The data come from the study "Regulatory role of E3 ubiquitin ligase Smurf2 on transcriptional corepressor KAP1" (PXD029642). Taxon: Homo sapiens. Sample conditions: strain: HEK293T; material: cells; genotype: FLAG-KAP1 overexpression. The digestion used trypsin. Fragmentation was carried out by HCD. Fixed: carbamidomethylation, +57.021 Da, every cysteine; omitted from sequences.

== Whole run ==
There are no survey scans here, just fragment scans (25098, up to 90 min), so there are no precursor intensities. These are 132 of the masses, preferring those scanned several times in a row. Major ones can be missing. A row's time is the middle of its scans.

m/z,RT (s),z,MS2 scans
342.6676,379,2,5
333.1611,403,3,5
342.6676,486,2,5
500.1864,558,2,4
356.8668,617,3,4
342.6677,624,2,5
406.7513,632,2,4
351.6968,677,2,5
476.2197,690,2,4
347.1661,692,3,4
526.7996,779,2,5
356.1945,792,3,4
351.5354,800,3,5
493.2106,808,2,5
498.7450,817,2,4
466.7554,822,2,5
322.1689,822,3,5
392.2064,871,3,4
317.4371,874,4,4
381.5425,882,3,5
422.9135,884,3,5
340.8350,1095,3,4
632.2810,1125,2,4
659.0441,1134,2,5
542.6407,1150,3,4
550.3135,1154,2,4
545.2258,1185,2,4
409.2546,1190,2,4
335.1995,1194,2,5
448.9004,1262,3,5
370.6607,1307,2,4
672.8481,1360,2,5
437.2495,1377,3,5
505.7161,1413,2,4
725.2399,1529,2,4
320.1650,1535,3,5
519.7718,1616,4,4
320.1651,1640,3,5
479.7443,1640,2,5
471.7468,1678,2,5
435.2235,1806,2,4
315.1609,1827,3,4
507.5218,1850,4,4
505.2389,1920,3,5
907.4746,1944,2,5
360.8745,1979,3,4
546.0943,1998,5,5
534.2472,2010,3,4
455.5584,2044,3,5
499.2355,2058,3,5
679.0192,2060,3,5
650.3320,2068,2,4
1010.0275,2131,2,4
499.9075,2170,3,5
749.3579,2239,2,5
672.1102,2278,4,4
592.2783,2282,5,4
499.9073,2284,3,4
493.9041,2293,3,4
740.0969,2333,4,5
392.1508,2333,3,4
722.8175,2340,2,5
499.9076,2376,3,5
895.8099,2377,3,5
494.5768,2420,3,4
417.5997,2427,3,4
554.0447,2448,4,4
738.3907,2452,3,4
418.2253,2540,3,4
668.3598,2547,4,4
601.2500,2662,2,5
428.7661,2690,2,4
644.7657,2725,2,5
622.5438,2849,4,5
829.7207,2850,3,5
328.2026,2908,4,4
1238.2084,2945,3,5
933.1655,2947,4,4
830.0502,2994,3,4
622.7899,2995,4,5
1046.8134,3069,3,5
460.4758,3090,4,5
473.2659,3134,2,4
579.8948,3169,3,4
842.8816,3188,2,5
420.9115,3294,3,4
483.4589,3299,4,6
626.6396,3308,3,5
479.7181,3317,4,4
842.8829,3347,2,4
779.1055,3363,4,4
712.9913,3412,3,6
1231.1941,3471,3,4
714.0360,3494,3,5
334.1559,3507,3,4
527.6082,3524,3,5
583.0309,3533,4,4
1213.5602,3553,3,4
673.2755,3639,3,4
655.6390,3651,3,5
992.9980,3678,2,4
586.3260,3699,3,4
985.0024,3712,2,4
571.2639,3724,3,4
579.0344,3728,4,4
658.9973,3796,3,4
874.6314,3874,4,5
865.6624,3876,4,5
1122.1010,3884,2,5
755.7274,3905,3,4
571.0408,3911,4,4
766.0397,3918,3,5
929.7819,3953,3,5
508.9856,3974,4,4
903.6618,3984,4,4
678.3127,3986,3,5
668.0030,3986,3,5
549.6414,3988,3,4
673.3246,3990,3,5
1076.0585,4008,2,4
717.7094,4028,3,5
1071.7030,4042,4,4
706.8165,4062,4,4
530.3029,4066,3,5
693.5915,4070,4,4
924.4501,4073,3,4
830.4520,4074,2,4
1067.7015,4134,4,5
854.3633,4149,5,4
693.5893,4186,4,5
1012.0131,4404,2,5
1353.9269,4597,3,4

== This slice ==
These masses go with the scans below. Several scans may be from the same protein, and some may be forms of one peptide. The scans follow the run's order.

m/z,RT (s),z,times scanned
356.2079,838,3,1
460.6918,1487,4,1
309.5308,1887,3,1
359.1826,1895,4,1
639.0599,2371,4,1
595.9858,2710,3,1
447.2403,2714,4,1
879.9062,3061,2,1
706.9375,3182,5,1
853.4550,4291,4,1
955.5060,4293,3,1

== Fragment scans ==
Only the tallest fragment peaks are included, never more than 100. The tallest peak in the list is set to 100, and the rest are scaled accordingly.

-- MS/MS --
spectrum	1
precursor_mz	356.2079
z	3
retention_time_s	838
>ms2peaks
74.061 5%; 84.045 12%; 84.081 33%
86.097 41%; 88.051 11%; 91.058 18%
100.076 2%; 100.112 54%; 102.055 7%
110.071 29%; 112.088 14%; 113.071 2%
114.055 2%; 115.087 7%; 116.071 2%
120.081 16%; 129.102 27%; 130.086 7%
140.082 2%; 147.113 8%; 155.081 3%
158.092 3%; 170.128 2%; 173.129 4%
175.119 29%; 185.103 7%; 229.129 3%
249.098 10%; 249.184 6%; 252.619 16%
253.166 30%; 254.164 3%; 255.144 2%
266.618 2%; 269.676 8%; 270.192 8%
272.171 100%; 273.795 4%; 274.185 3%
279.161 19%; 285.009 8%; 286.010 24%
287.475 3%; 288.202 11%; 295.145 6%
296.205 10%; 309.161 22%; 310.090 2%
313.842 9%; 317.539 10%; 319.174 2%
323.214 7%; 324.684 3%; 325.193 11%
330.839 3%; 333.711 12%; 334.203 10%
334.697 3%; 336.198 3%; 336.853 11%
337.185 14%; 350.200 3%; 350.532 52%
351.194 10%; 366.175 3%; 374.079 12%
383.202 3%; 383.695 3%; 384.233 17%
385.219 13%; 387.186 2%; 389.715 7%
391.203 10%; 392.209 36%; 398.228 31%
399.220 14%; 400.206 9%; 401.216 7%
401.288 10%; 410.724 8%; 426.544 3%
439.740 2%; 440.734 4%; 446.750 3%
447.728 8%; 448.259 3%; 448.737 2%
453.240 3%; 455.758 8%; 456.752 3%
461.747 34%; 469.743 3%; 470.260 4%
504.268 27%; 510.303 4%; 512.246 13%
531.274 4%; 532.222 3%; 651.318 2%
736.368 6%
What each peak is:
  175.119 y1
  272.171 y2
  334.697 y5^2+
  384.233 y6^2+
  399.220 b4
  158.092 y1-NH3
  255.144 y2-NH3
  74.061 a1
  350.200 precursor-H2O^3+
  350.532 precursor-NH3^3+
  86.097 imm. L/I
  112.088 imm. R-NH3
Possible peptides:
#1 TTPVWPIPR	0.45
From: Sperm microtubule associated protein 2 (SPMAP2, Q9P2T0), if the peptide is right

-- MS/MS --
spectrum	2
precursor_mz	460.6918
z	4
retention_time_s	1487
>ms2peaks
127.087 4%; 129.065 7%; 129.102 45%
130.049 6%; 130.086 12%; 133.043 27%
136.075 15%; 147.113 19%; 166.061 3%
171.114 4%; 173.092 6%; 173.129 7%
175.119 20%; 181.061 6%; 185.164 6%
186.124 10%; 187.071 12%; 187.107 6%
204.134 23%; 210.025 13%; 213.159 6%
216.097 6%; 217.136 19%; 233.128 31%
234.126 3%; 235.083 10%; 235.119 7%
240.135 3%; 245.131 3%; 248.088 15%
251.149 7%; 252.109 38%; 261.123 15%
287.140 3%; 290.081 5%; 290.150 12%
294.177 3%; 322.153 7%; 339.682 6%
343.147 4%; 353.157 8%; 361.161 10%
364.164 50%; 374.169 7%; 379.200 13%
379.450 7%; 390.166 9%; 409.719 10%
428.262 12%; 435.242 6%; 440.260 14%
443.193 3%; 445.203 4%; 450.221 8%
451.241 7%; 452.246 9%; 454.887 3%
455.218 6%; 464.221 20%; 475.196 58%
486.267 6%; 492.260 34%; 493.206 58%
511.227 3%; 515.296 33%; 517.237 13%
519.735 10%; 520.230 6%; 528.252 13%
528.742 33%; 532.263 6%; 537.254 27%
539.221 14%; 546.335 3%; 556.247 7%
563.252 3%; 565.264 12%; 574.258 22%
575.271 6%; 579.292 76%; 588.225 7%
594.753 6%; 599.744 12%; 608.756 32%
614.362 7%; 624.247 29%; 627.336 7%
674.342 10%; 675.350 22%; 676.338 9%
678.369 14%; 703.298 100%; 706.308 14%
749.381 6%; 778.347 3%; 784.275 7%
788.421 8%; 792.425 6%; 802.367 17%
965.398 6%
What each peak is:
  147.113 y1
  204.134 y2
  364.164 y3
  493.206 y4
  624.247 y5
  784.275 y6
  252.109 b2
  353.157 b3
  539.221 b5
  464.221 b8^2+
  528.742 b9^2+
  608.756 b10^2+
  129.102 y1-H2O
  130.086 y1-NH3
  186.124 y2-H2O
  187.107 y2-NH3
  475.196 y4-H2O
  235.083 b2-NH3
  455.218 b8-H2O^2+
  519.735 b9-H2O^2+
  520.230 b9-NH3^2+
  511.227 a5
  390.166 int. PYE
  133.043 imm. C(cam)
  136.075 imm. Y
Possible peptides:
#1 NHTGEKPYECMECGK	0.99
From: Zinc finger protein 124 (ZNF124, Q15973)
Probable second peptide in the scan: SRSGEGEVSGLM(+15.99)R, 3+, precursor 460.89. Ions: y1 175.119, y2 322.153, y3 435.242, y4 492.260, b5 517.237, b6 574.258, y5 579.292, b7 703.298, b8 802.367

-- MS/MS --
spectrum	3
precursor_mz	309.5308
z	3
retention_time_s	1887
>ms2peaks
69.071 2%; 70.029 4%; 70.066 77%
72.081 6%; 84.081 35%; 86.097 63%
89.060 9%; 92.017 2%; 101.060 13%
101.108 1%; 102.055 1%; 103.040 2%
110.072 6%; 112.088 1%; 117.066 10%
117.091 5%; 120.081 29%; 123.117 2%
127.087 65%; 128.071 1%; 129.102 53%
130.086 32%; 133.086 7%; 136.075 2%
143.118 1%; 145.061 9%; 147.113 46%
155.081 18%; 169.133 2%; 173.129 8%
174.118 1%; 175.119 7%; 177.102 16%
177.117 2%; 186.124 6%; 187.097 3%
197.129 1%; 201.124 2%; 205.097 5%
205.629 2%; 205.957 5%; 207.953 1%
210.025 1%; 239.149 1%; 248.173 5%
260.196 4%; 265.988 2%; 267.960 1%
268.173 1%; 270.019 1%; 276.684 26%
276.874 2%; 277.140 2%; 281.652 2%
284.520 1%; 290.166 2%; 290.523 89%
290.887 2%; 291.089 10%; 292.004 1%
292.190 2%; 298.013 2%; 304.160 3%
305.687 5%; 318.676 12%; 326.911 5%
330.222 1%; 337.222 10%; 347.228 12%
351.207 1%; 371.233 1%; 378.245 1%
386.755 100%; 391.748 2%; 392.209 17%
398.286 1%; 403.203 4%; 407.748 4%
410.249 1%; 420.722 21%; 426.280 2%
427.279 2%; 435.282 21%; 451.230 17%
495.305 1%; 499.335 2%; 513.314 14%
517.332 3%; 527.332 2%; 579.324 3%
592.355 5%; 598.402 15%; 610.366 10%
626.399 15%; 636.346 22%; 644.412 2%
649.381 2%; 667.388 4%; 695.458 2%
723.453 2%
What each peak is:
  147.113 y1
  260.196 y2
  347.228 y3
  174.118 y3^2+
  517.332 y5
  337.222 y6^2+
  386.755 y7^2+
  435.282 y8^2+
  290.523 y8^3+
  155.081 b2
  410.249 b4
  205.629 b4^2+
  667.388 b7
  129.102 y1-H2O
  130.086 y1-NH3
  378.245 y7-NH3^2+
  426.280 y8-H2O^2+
  649.381 b7-H2O
  127.087 a2
  169.133 int. PV-CO
  173.129 int. IS-CO
  197.129 int. PV
  201.124 int. IS
  610.366 int. PVRGIS
  70.066 imm. P
  72.081 imm. V
  84.081 imm. K-NH3
  86.097 imm. L/I
  101.108 imm. K
  112.088 imm. R-NH3
Possible peptides:
#1 GPVRGISIK	0.99
From: Small ribosomal subunit protein eS17 (RPS17, P08708)

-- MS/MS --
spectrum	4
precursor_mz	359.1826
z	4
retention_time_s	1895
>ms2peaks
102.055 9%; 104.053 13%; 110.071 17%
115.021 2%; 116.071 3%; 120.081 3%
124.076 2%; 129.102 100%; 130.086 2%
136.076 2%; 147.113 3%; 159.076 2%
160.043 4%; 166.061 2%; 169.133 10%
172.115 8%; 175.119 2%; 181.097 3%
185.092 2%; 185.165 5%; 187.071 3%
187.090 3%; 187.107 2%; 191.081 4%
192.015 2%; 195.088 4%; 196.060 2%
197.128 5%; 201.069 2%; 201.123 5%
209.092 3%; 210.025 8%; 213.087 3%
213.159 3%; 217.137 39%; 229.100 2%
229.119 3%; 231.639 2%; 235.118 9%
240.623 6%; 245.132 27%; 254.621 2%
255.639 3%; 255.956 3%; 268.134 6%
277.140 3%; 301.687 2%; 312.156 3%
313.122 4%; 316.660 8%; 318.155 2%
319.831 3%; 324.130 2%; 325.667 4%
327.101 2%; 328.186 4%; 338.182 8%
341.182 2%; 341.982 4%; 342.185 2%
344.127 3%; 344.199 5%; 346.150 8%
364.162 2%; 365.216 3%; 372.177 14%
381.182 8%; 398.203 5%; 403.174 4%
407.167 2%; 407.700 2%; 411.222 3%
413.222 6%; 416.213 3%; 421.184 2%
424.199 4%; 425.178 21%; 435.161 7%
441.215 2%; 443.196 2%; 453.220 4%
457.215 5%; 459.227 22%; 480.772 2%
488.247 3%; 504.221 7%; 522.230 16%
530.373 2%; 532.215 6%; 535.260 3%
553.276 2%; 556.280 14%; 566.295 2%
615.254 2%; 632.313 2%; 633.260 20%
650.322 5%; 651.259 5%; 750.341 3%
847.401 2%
What each peak is: none
Possible peptides: unidentified

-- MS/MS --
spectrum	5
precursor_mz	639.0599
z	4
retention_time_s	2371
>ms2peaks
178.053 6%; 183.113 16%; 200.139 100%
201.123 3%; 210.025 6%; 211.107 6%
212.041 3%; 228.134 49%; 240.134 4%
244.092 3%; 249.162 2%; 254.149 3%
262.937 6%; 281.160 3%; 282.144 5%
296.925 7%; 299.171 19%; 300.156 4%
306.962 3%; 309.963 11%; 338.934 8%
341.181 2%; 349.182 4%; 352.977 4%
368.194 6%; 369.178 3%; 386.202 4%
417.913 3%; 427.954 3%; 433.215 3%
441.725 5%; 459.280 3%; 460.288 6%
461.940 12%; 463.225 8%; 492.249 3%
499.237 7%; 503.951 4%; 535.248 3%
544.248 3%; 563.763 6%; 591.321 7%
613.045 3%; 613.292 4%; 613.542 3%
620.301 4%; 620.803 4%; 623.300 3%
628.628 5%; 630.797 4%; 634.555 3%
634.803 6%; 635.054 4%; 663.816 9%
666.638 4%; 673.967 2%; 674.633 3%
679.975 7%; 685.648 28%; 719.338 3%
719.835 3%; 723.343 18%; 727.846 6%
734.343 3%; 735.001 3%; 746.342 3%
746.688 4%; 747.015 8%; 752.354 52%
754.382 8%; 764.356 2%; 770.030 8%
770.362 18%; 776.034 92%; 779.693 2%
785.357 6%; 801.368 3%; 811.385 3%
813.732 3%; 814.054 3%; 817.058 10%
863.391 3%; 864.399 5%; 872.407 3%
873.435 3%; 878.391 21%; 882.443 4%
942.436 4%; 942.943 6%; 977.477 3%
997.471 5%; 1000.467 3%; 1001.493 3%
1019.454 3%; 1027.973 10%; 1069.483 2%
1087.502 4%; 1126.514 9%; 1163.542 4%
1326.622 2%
What each peak is:
  349.182 y3
  463.225 y4
  591.321 y5
  754.382 y6
  882.443 y7
  441.725 y7^2+
  997.471 y8
  499.237 y8^2+
  1126.514 y9
  563.763 y9^2+
  620.301 y10^2+
  1326.622 y11
  663.816 y11^2+
  727.846 y12^2+
  785.357 y13^2+
  878.391 y15^2+
  942.436 y16^2+
  628.628 y16^3+
  666.638 y17^3+
  1027.973 y18^2+
  685.648 y18^3+
  723.343 y19^3+
  752.354 y20^3+
  1163.542 y21^2+
  776.034 y21^3+
  813.732 y22^3+
  228.134 b2
  299.171 b3
  386.202 b4
  433.215 y7-NH3^2+
  719.338 y12-NH3^2+
  1019.454 y18-NH3^2+
  211.107 b2-NH3
  281.160 b3-H2O
  282.144 b3-NH3
  368.194 b4-H2O
  369.178 b4-NH3
  770.362 b15-NH3^2+
  200.139 a2
  634.555 precursor-H2O^4+
  634.803 precursor-NH3^4+
  183.113 int. SI-H2O
  201.123 int. SI
  244.092 int. DQ
  535.248 int. DQYK
  620.803 y10^2+ isotope
  635.054 precursor-NH3^4+ isotope
  719.835 y12-NH3^2+ isotope
  942.943 y16^2+ isotope
Possible peptides:
#1 NLASIGNKGEDQSIEDQYKNSSR	0.99
From: Zinc finger protein 124 (ZNF124, Q15973)

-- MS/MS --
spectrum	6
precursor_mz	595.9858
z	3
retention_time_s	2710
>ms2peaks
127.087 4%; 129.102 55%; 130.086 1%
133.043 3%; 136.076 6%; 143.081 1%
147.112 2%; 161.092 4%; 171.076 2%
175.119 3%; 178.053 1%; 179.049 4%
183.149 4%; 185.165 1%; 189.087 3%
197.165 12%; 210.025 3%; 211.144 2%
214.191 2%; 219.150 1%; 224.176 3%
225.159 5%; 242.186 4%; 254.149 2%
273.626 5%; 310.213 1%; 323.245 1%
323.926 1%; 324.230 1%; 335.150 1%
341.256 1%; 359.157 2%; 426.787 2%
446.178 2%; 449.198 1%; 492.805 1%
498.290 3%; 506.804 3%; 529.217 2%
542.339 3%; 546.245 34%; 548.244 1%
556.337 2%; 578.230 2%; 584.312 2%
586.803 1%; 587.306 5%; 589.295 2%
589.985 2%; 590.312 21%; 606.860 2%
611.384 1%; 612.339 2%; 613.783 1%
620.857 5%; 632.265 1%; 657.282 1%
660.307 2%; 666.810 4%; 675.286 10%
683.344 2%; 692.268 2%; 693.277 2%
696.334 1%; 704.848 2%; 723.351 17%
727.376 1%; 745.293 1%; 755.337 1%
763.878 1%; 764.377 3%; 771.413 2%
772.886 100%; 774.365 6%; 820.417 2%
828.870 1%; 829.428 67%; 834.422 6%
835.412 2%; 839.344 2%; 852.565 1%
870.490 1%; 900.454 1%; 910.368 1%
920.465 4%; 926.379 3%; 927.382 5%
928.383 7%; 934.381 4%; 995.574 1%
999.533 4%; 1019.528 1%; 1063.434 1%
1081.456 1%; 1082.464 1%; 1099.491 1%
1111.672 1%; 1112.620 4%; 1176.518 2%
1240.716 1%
What each peak is:
  175.119 y1
  335.150 y2
  449.198 y3
  546.245 y4
  273.626 y4^2+
  675.286 y5
  774.365 y6
  934.381 y7
  1063.434 y8
  1176.518 y9
  666.810 y10^2+
  723.351 y11^2+
  772.886 y12^2+
  829.428 y13^2+
  242.186 b2
  341.256 b3
  852.565 b7
  426.787 b7^2+
  506.804 b8^2+
  1111.672 b9
  556.337 b9^2+
  1240.716 b10
  620.857 b10^2+
  529.217 y4-NH3
  657.282 y5-H2O
  763.878 y12-H2O^2+
  764.377 y12-NH3^2+
  820.417 y13-H2O^2+
  224.176 b2-H2O
  225.159 b2-NH3
  323.245 b3-H2O
  324.230 b3-NH3
  995.574 b8-NH3
  498.290 b8-NH3^2+
  612.339 b10-NH3^2+
  214.191 a2
  589.985 precursor-H2O^3+
  590.312 precursor-NH3^3+
  133.043 imm. C(cam)
Possible peptides:
#1 KIVLRLECVEPNCR	0.99
From: Large ribosomal subunit protein eL42 (RPL36A, P83881) (or a close relative)

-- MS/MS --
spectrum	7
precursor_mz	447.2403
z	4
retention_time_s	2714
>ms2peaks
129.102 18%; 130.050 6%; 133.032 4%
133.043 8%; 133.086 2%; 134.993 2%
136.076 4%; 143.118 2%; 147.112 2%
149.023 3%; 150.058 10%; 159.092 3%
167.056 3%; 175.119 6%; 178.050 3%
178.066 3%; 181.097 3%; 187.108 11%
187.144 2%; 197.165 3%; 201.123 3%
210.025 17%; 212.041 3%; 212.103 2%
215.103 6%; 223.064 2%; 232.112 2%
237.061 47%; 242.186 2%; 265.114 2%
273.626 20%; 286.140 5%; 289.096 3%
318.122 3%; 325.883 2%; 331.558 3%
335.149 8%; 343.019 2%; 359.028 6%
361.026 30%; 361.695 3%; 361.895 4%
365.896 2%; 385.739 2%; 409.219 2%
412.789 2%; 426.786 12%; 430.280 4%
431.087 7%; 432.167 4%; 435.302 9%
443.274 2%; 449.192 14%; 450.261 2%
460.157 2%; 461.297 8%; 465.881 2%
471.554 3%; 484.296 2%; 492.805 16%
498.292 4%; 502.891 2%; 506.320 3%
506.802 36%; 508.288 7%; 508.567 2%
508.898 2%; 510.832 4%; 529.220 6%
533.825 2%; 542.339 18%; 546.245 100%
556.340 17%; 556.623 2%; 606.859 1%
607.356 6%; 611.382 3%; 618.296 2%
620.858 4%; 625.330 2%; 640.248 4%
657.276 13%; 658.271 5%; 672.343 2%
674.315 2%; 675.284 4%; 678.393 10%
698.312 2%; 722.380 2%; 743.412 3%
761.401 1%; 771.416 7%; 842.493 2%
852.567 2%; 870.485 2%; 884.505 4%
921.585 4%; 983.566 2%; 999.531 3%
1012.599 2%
The same neutral mass as scan 6, at another charge and at about the same time. The peaks in common include that scan's b9^2+, b10^2+, y1, y2, y3, y4, y4^2+ and y5.
What each peak is:
  175.119 y1
  335.149 y2
  449.192 y3
  546.245 y4
  273.626 y4^2+
  675.284 y5
  242.186 b2
  852.567 b7
  426.786 b7^2+
  1012.599 b8
  506.802 b8^2+
  556.340 b9^2+
  620.858 b10^2+
  318.122 y2-NH3
  432.167 y3-NH3
  529.220 y4-NH3
  265.114 y4-NH3^2+
  657.276 y5-H2O
  498.292 b8-NH3^2+
  133.043 imm. C(cam)
Possible peptides:
#1 KIVLRLECVEPNCR	0.99
From: Large ribosomal subunit protein eL42 (RPL36A, P83881) (or a close relative)

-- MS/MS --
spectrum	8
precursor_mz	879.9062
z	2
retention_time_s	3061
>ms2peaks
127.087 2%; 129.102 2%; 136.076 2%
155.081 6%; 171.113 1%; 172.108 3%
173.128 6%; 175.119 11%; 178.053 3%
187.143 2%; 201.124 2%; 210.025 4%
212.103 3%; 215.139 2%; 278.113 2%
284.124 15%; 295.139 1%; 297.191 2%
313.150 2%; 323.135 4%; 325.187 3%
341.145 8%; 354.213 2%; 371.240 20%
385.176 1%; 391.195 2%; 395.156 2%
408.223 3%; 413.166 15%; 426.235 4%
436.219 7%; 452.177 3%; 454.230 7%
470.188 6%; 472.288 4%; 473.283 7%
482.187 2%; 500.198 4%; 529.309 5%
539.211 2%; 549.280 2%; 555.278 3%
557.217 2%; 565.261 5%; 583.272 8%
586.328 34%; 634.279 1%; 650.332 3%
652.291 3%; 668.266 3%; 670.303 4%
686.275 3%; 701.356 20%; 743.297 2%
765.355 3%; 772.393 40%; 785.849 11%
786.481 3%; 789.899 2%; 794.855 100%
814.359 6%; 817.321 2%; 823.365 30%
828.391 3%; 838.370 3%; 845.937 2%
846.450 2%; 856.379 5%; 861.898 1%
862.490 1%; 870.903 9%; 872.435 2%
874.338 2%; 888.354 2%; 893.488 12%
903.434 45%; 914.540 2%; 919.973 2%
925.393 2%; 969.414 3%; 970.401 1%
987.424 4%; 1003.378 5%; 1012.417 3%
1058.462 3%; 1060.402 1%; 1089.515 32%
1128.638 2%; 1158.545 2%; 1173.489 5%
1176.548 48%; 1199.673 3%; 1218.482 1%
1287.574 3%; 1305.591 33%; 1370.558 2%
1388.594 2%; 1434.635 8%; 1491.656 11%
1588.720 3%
What each peak is:
  175.119 y1
  371.240 y3
  472.288 y4
  529.309 y5
  586.328 y6
  701.356 y7
  772.393 y8
  903.434 y9
  1089.515 y10
  1176.548 y11
  1305.591 y12
  1434.635 y13
  1491.656 y14
  1588.720 y15
  794.855 y15^2+
  823.365 y16^2+
  171.113 b2
  325.187 b4
  454.230 b5
  583.272 b6
  670.303 b7
  856.379 b8
  987.424 b9
  1058.462 b10
  1173.489 b11
  354.213 y3-NH3
  1158.545 y11-H2O
  1287.574 y12-H2O
  785.849 y15-H2O^2+
  814.359 y16-H2O^2+
  436.219 b5-H2O
  565.261 b6-H2O
  652.291 b7-H2O
  838.370 b8-H2O
  969.414 b9-H2O
  1370.558 b14-H2O
  297.191 a4
  426.235 a5
  555.278 a6
  828.391 a8
  870.903 precursor-H2O^2+
  127.087 int. GP-CO
  155.081 int. GP
  212.103 int. GPG
  284.124 int. PGE
  313.150 int. GGTP
  341.145 int. GPGE
  413.166 int. PGEE
  500.198 int. PGEES
  686.275 int. PGEESW
Possible peptides:
#1 LGPGEESWMADGGTPVR	0.99
From: KRAB domain-containing protein 4 (KRBOX4, Q5JUW0)

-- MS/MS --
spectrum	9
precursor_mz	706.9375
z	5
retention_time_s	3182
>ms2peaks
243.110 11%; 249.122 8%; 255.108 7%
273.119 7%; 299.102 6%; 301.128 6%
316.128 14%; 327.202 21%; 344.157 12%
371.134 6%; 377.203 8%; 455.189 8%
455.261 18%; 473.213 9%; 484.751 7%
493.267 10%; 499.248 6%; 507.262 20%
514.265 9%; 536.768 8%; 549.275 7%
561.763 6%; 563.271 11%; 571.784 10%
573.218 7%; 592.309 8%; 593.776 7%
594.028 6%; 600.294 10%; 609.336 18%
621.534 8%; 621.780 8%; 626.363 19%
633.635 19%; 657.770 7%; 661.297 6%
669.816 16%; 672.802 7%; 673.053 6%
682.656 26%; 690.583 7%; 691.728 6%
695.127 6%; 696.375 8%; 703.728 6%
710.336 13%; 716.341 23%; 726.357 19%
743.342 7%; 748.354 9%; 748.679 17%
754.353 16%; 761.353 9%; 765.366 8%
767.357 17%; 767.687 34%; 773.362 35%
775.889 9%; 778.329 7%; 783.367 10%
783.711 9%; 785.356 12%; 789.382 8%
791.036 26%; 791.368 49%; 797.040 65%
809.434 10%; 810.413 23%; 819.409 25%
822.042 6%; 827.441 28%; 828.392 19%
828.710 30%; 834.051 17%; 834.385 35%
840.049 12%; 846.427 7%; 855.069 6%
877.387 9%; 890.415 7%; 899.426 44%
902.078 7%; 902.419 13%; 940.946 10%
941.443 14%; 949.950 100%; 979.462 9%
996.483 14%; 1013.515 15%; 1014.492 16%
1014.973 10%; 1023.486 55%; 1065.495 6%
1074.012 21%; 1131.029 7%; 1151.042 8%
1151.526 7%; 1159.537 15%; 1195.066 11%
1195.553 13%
What each peak is:
  377.203 y3
  514.265 y4
  765.366 y6
  902.419 y7
  536.768 y9^2+
  669.816 y11^2+
  726.357 y12^2+
  775.889 y13^2+
  819.409 y14^2+
  899.426 y15^2+
  949.950 y16^2+
  633.635 y16^3+
  1023.486 y17^2+
  682.656 y17^3+
  1074.012 y18^2+
  716.341 y18^3+
  1131.029 y19^2+
  754.353 y19^3+
  1159.537 y20^2+
  773.362 y20^3+
  1195.066 y21^2+
  797.040 y21^3+
  840.049 y22^3+
  902.078 y23^3+
  327.202 b3
  455.261 b4
  626.363 b5
  827.441 b7
  1013.515 b8
  507.262 b8^2+
  571.784 b9^2+
  249.122 y4-NH3^2+
  499.248 y8-H2O^2+
  661.297 y11-NH3^2+
  890.415 y15-H2O^2+
  940.946 y16-H2O^2+
  941.443 y16-NH3^2+
  1014.492 y17-H2O^2+
  1014.973 y17-NH3^2+
  1065.495 y18-NH3^2+
  1151.042 y20-NH3^2+
  609.336 b5-NH3
  696.375 b6-NH3
  809.434 b7-H2O
  810.413 b7-NH3
  996.483 b8-NH3
  563.271 b9-NH3^2+
  243.110 int. AGN
  255.108 int. GNT-H2O
  273.119 int. GNT
  301.128 int. NW
  316.128 int. WE
  344.157 int. AGNT
Possible peptides:
#1 LNVQK(+43.01)SNWEAGNTFTCSVLHEGLHNHHTEK	0.90

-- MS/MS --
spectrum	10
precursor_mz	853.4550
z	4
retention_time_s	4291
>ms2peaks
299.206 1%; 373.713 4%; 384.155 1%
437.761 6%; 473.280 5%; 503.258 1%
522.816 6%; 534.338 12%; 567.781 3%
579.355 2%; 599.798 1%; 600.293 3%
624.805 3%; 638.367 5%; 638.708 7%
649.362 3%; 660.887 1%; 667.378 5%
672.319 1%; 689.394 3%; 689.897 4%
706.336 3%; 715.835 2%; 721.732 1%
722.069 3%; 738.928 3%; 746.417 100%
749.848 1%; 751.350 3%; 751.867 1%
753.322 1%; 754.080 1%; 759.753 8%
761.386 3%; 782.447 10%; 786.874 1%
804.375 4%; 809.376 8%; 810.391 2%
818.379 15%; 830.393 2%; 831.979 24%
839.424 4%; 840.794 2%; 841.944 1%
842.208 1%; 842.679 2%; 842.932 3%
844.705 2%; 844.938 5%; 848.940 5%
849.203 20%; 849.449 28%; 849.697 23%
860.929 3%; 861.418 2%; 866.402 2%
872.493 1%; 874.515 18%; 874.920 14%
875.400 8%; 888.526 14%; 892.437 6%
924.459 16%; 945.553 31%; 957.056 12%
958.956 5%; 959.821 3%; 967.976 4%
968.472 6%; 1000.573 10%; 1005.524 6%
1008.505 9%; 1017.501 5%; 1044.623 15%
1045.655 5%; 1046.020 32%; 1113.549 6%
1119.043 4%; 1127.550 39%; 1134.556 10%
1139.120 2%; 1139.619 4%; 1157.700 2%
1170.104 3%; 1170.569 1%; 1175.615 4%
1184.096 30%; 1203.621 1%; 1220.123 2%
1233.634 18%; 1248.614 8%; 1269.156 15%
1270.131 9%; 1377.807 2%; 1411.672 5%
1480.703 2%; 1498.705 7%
What each peak is:
  534.338 y4
  649.362 y5
  746.417 y6
  373.713 y6^2+
  874.515 y7
  437.761 y7^2+
  945.553 y8
  473.280 y8^2+
  1044.623 y9
  522.816 y9^2+
  1157.700 y10
  579.355 y10^2+
  660.887 y11^2+
  1377.807 y12
  689.394 y12^2+
  738.928 y13^2+
  782.447 y14^2+
  831.979 y15^2+
  888.526 y16^2+
  957.056 y17^2+
  638.367 y17^3+
  1000.573 y18^2+
  667.378 y18^3+
  721.732 y19^3+
  1139.120 y20^2+
  759.753 y20^3+
  1203.621 y21^2+
  761.386 b6
  892.437 b7
  1005.524 b8
  503.258 b8^2+
  1134.556 b9
  567.781 b9^2+
  1248.614 b10
  624.805 b10^2+
  1411.672 b11
  706.336 b11^2+
  1498.705 b12
  749.848 b12^2+
  818.379 b13^2+
  874.920 b14^2+
  924.459 b15^2+
  967.976 b16^2+
  1017.501 b17^2+
  1046.020 b18^2+
  1127.550 b19^2+
  1184.096 b20^2+
  1233.634 b21^2+
  1269.156 b22^2+
  959.821 b25^3+
  875.400 b7-NH3
  1480.703 b12-H2O
  809.376 b13-H2O^2+
  866.402 b14-NH3^2+
  958.956 b16-H2O^2+
  1008.505 b17-H2O^2+
  1119.043 b19-NH3^2+
  848.940 precursor-H2O^4+
  849.203 precursor-NH3^4+
  299.206 int. VAK
  638.708 y17^3+ isotope
  689.897 y12^2+ isotope
  722.069 y19^3+ isotope
  849.449 precursor-NH3^4+ isotope
  849.697 precursor-NH3^4+ 2nd isotope
  968.472 b16^2+ isotope
  1139.619 y20^2+ isotope
Possible peptides:
#1 NLYRDVMLENYSHLVSVGYLVAKPDVIFR	0.99
From: KRAB domain-containing protein 4 (KRBOX4, Q5JUW0)

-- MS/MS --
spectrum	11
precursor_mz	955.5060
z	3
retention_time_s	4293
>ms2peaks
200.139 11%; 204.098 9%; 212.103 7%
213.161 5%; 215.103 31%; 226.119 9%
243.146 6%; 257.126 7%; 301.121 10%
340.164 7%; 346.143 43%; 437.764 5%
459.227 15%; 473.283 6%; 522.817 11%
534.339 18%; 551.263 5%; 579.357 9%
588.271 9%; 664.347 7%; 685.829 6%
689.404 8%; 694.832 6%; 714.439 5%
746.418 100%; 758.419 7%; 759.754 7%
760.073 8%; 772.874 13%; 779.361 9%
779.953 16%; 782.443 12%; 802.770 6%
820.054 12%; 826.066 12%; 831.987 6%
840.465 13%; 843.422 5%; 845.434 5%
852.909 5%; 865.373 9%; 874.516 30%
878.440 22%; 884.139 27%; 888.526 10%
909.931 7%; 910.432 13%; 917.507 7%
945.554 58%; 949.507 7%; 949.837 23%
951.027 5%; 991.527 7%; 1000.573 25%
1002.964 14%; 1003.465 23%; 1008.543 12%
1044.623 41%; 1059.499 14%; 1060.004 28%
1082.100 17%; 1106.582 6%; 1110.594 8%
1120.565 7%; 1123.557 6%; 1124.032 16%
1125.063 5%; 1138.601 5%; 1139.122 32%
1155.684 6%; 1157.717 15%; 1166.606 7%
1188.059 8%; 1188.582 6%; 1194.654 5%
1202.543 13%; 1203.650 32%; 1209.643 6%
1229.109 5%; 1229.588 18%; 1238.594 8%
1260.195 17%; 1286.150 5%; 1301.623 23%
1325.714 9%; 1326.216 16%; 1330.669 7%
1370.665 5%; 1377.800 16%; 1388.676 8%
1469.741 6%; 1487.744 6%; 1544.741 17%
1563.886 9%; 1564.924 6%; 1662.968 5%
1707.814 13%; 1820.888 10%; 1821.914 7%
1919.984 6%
Against scan 10, the neutral mass is about 546.29 Da lighter. Recurring here: scan 10's y10^2+, y12, y12^2+, y14^2+, y15^2+, y16^2+, y18^2+ and y20^2+. Shifted by that mass, divided by the ion's charge: that scan's b7 to 346.143 (b3 here), b8 to 459.227 (b4 here), b9 to 588.271 (b5 here), b11 to 865.373 (b7 here), b16^2+ to 694.832 (b12^2+ here).
What each peak is:
  534.339 y4
  746.418 y6
  874.516 y7
  437.764 y7^2+
  945.554 y8
  473.283 y8^2+
  1044.623 y9
  522.817 y9^2+
  1157.717 y10
  579.357 y10^2+
  1377.800 y12
  689.404 y12^2+
  1563.886 y14
  782.443 y14^2+
  1662.968 y15
  831.987 y15^2+
  888.526 y16^2+
  1000.573 y18^2+
  1082.100 y19^2+
  1139.122 y20^2+
  1203.650 y21^2+
  1260.195 y22^2+
  840.465 y22^3+
  1325.714 y23^2+
  884.139 y23^3+
  215.103 b2
  346.143 b3
  459.227 b4
  588.271 b5
  865.373 b7
  1202.543 b10
  1301.623 b11
  1388.676 b12
  694.832 b12^2+
  1487.744 b13
  1544.741 b14
  772.874 b14^2+
  1707.814 b15
  1820.888 b16
  1919.984 b17
  1194.654 y21-H2O^2+
  1370.665 b12-H2O
  685.829 b12-H2O^2+
  949.507 precursor-H2O^3+
  949.837 precursor-NH3^3+
  200.139 int. AK
  213.161 int. LV
  1326.216 y23^2+ isotope
Possible peptides:
#1 DVMLENYSHLVSVGYLVAKPDVIFR	0.99
From: KRAB domain-containing protein 4 (KRBOX4, Q5JUW0)

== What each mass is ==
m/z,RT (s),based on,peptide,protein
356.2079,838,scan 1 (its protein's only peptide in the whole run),TTPVWPIPR (only a guess),"SPMAP2, if the peptide is right (rests on one peptide)"
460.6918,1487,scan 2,NHTGEKPYECMECGK,ZNF124
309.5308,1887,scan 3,GPVRGISIK,RPS17
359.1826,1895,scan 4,not assigned,-
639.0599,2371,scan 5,NLASIGNKGEDQSIEDQYKNSSR,ZNF124
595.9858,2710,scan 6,KIVLRLECVEPNCR,RPL36A (or a close relative)
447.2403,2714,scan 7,KIVLRLECVEPNCR,RPL36A (or a close relative)
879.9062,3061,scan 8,LGPGEESWMADGGTPVR,KRBOX4
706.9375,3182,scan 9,LNVQK(+43.01)SNWEAGNTFTCSVLHEGLHNHHTEK,-
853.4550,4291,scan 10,NLYRDVMLENYSHLVSVGYLVAKPDVIFR,KRBOX4
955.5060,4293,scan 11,DVMLENYSHLVSVGYLVAKPDVIFR,KRBOX4

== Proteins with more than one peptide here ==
- Scans 2 and 5: 2 peptides of Zinc finger protein 124 (ZNF124, Q15973). These scans cover residues 48-70 and 143-157 of its 351 residues.
- Scans 8, 10 and 11: 3 peptides of KRAB domain-containing protein 4 (KRBOX4, Q5JUW0). These scans cover residues 31-76 of its 171 residues.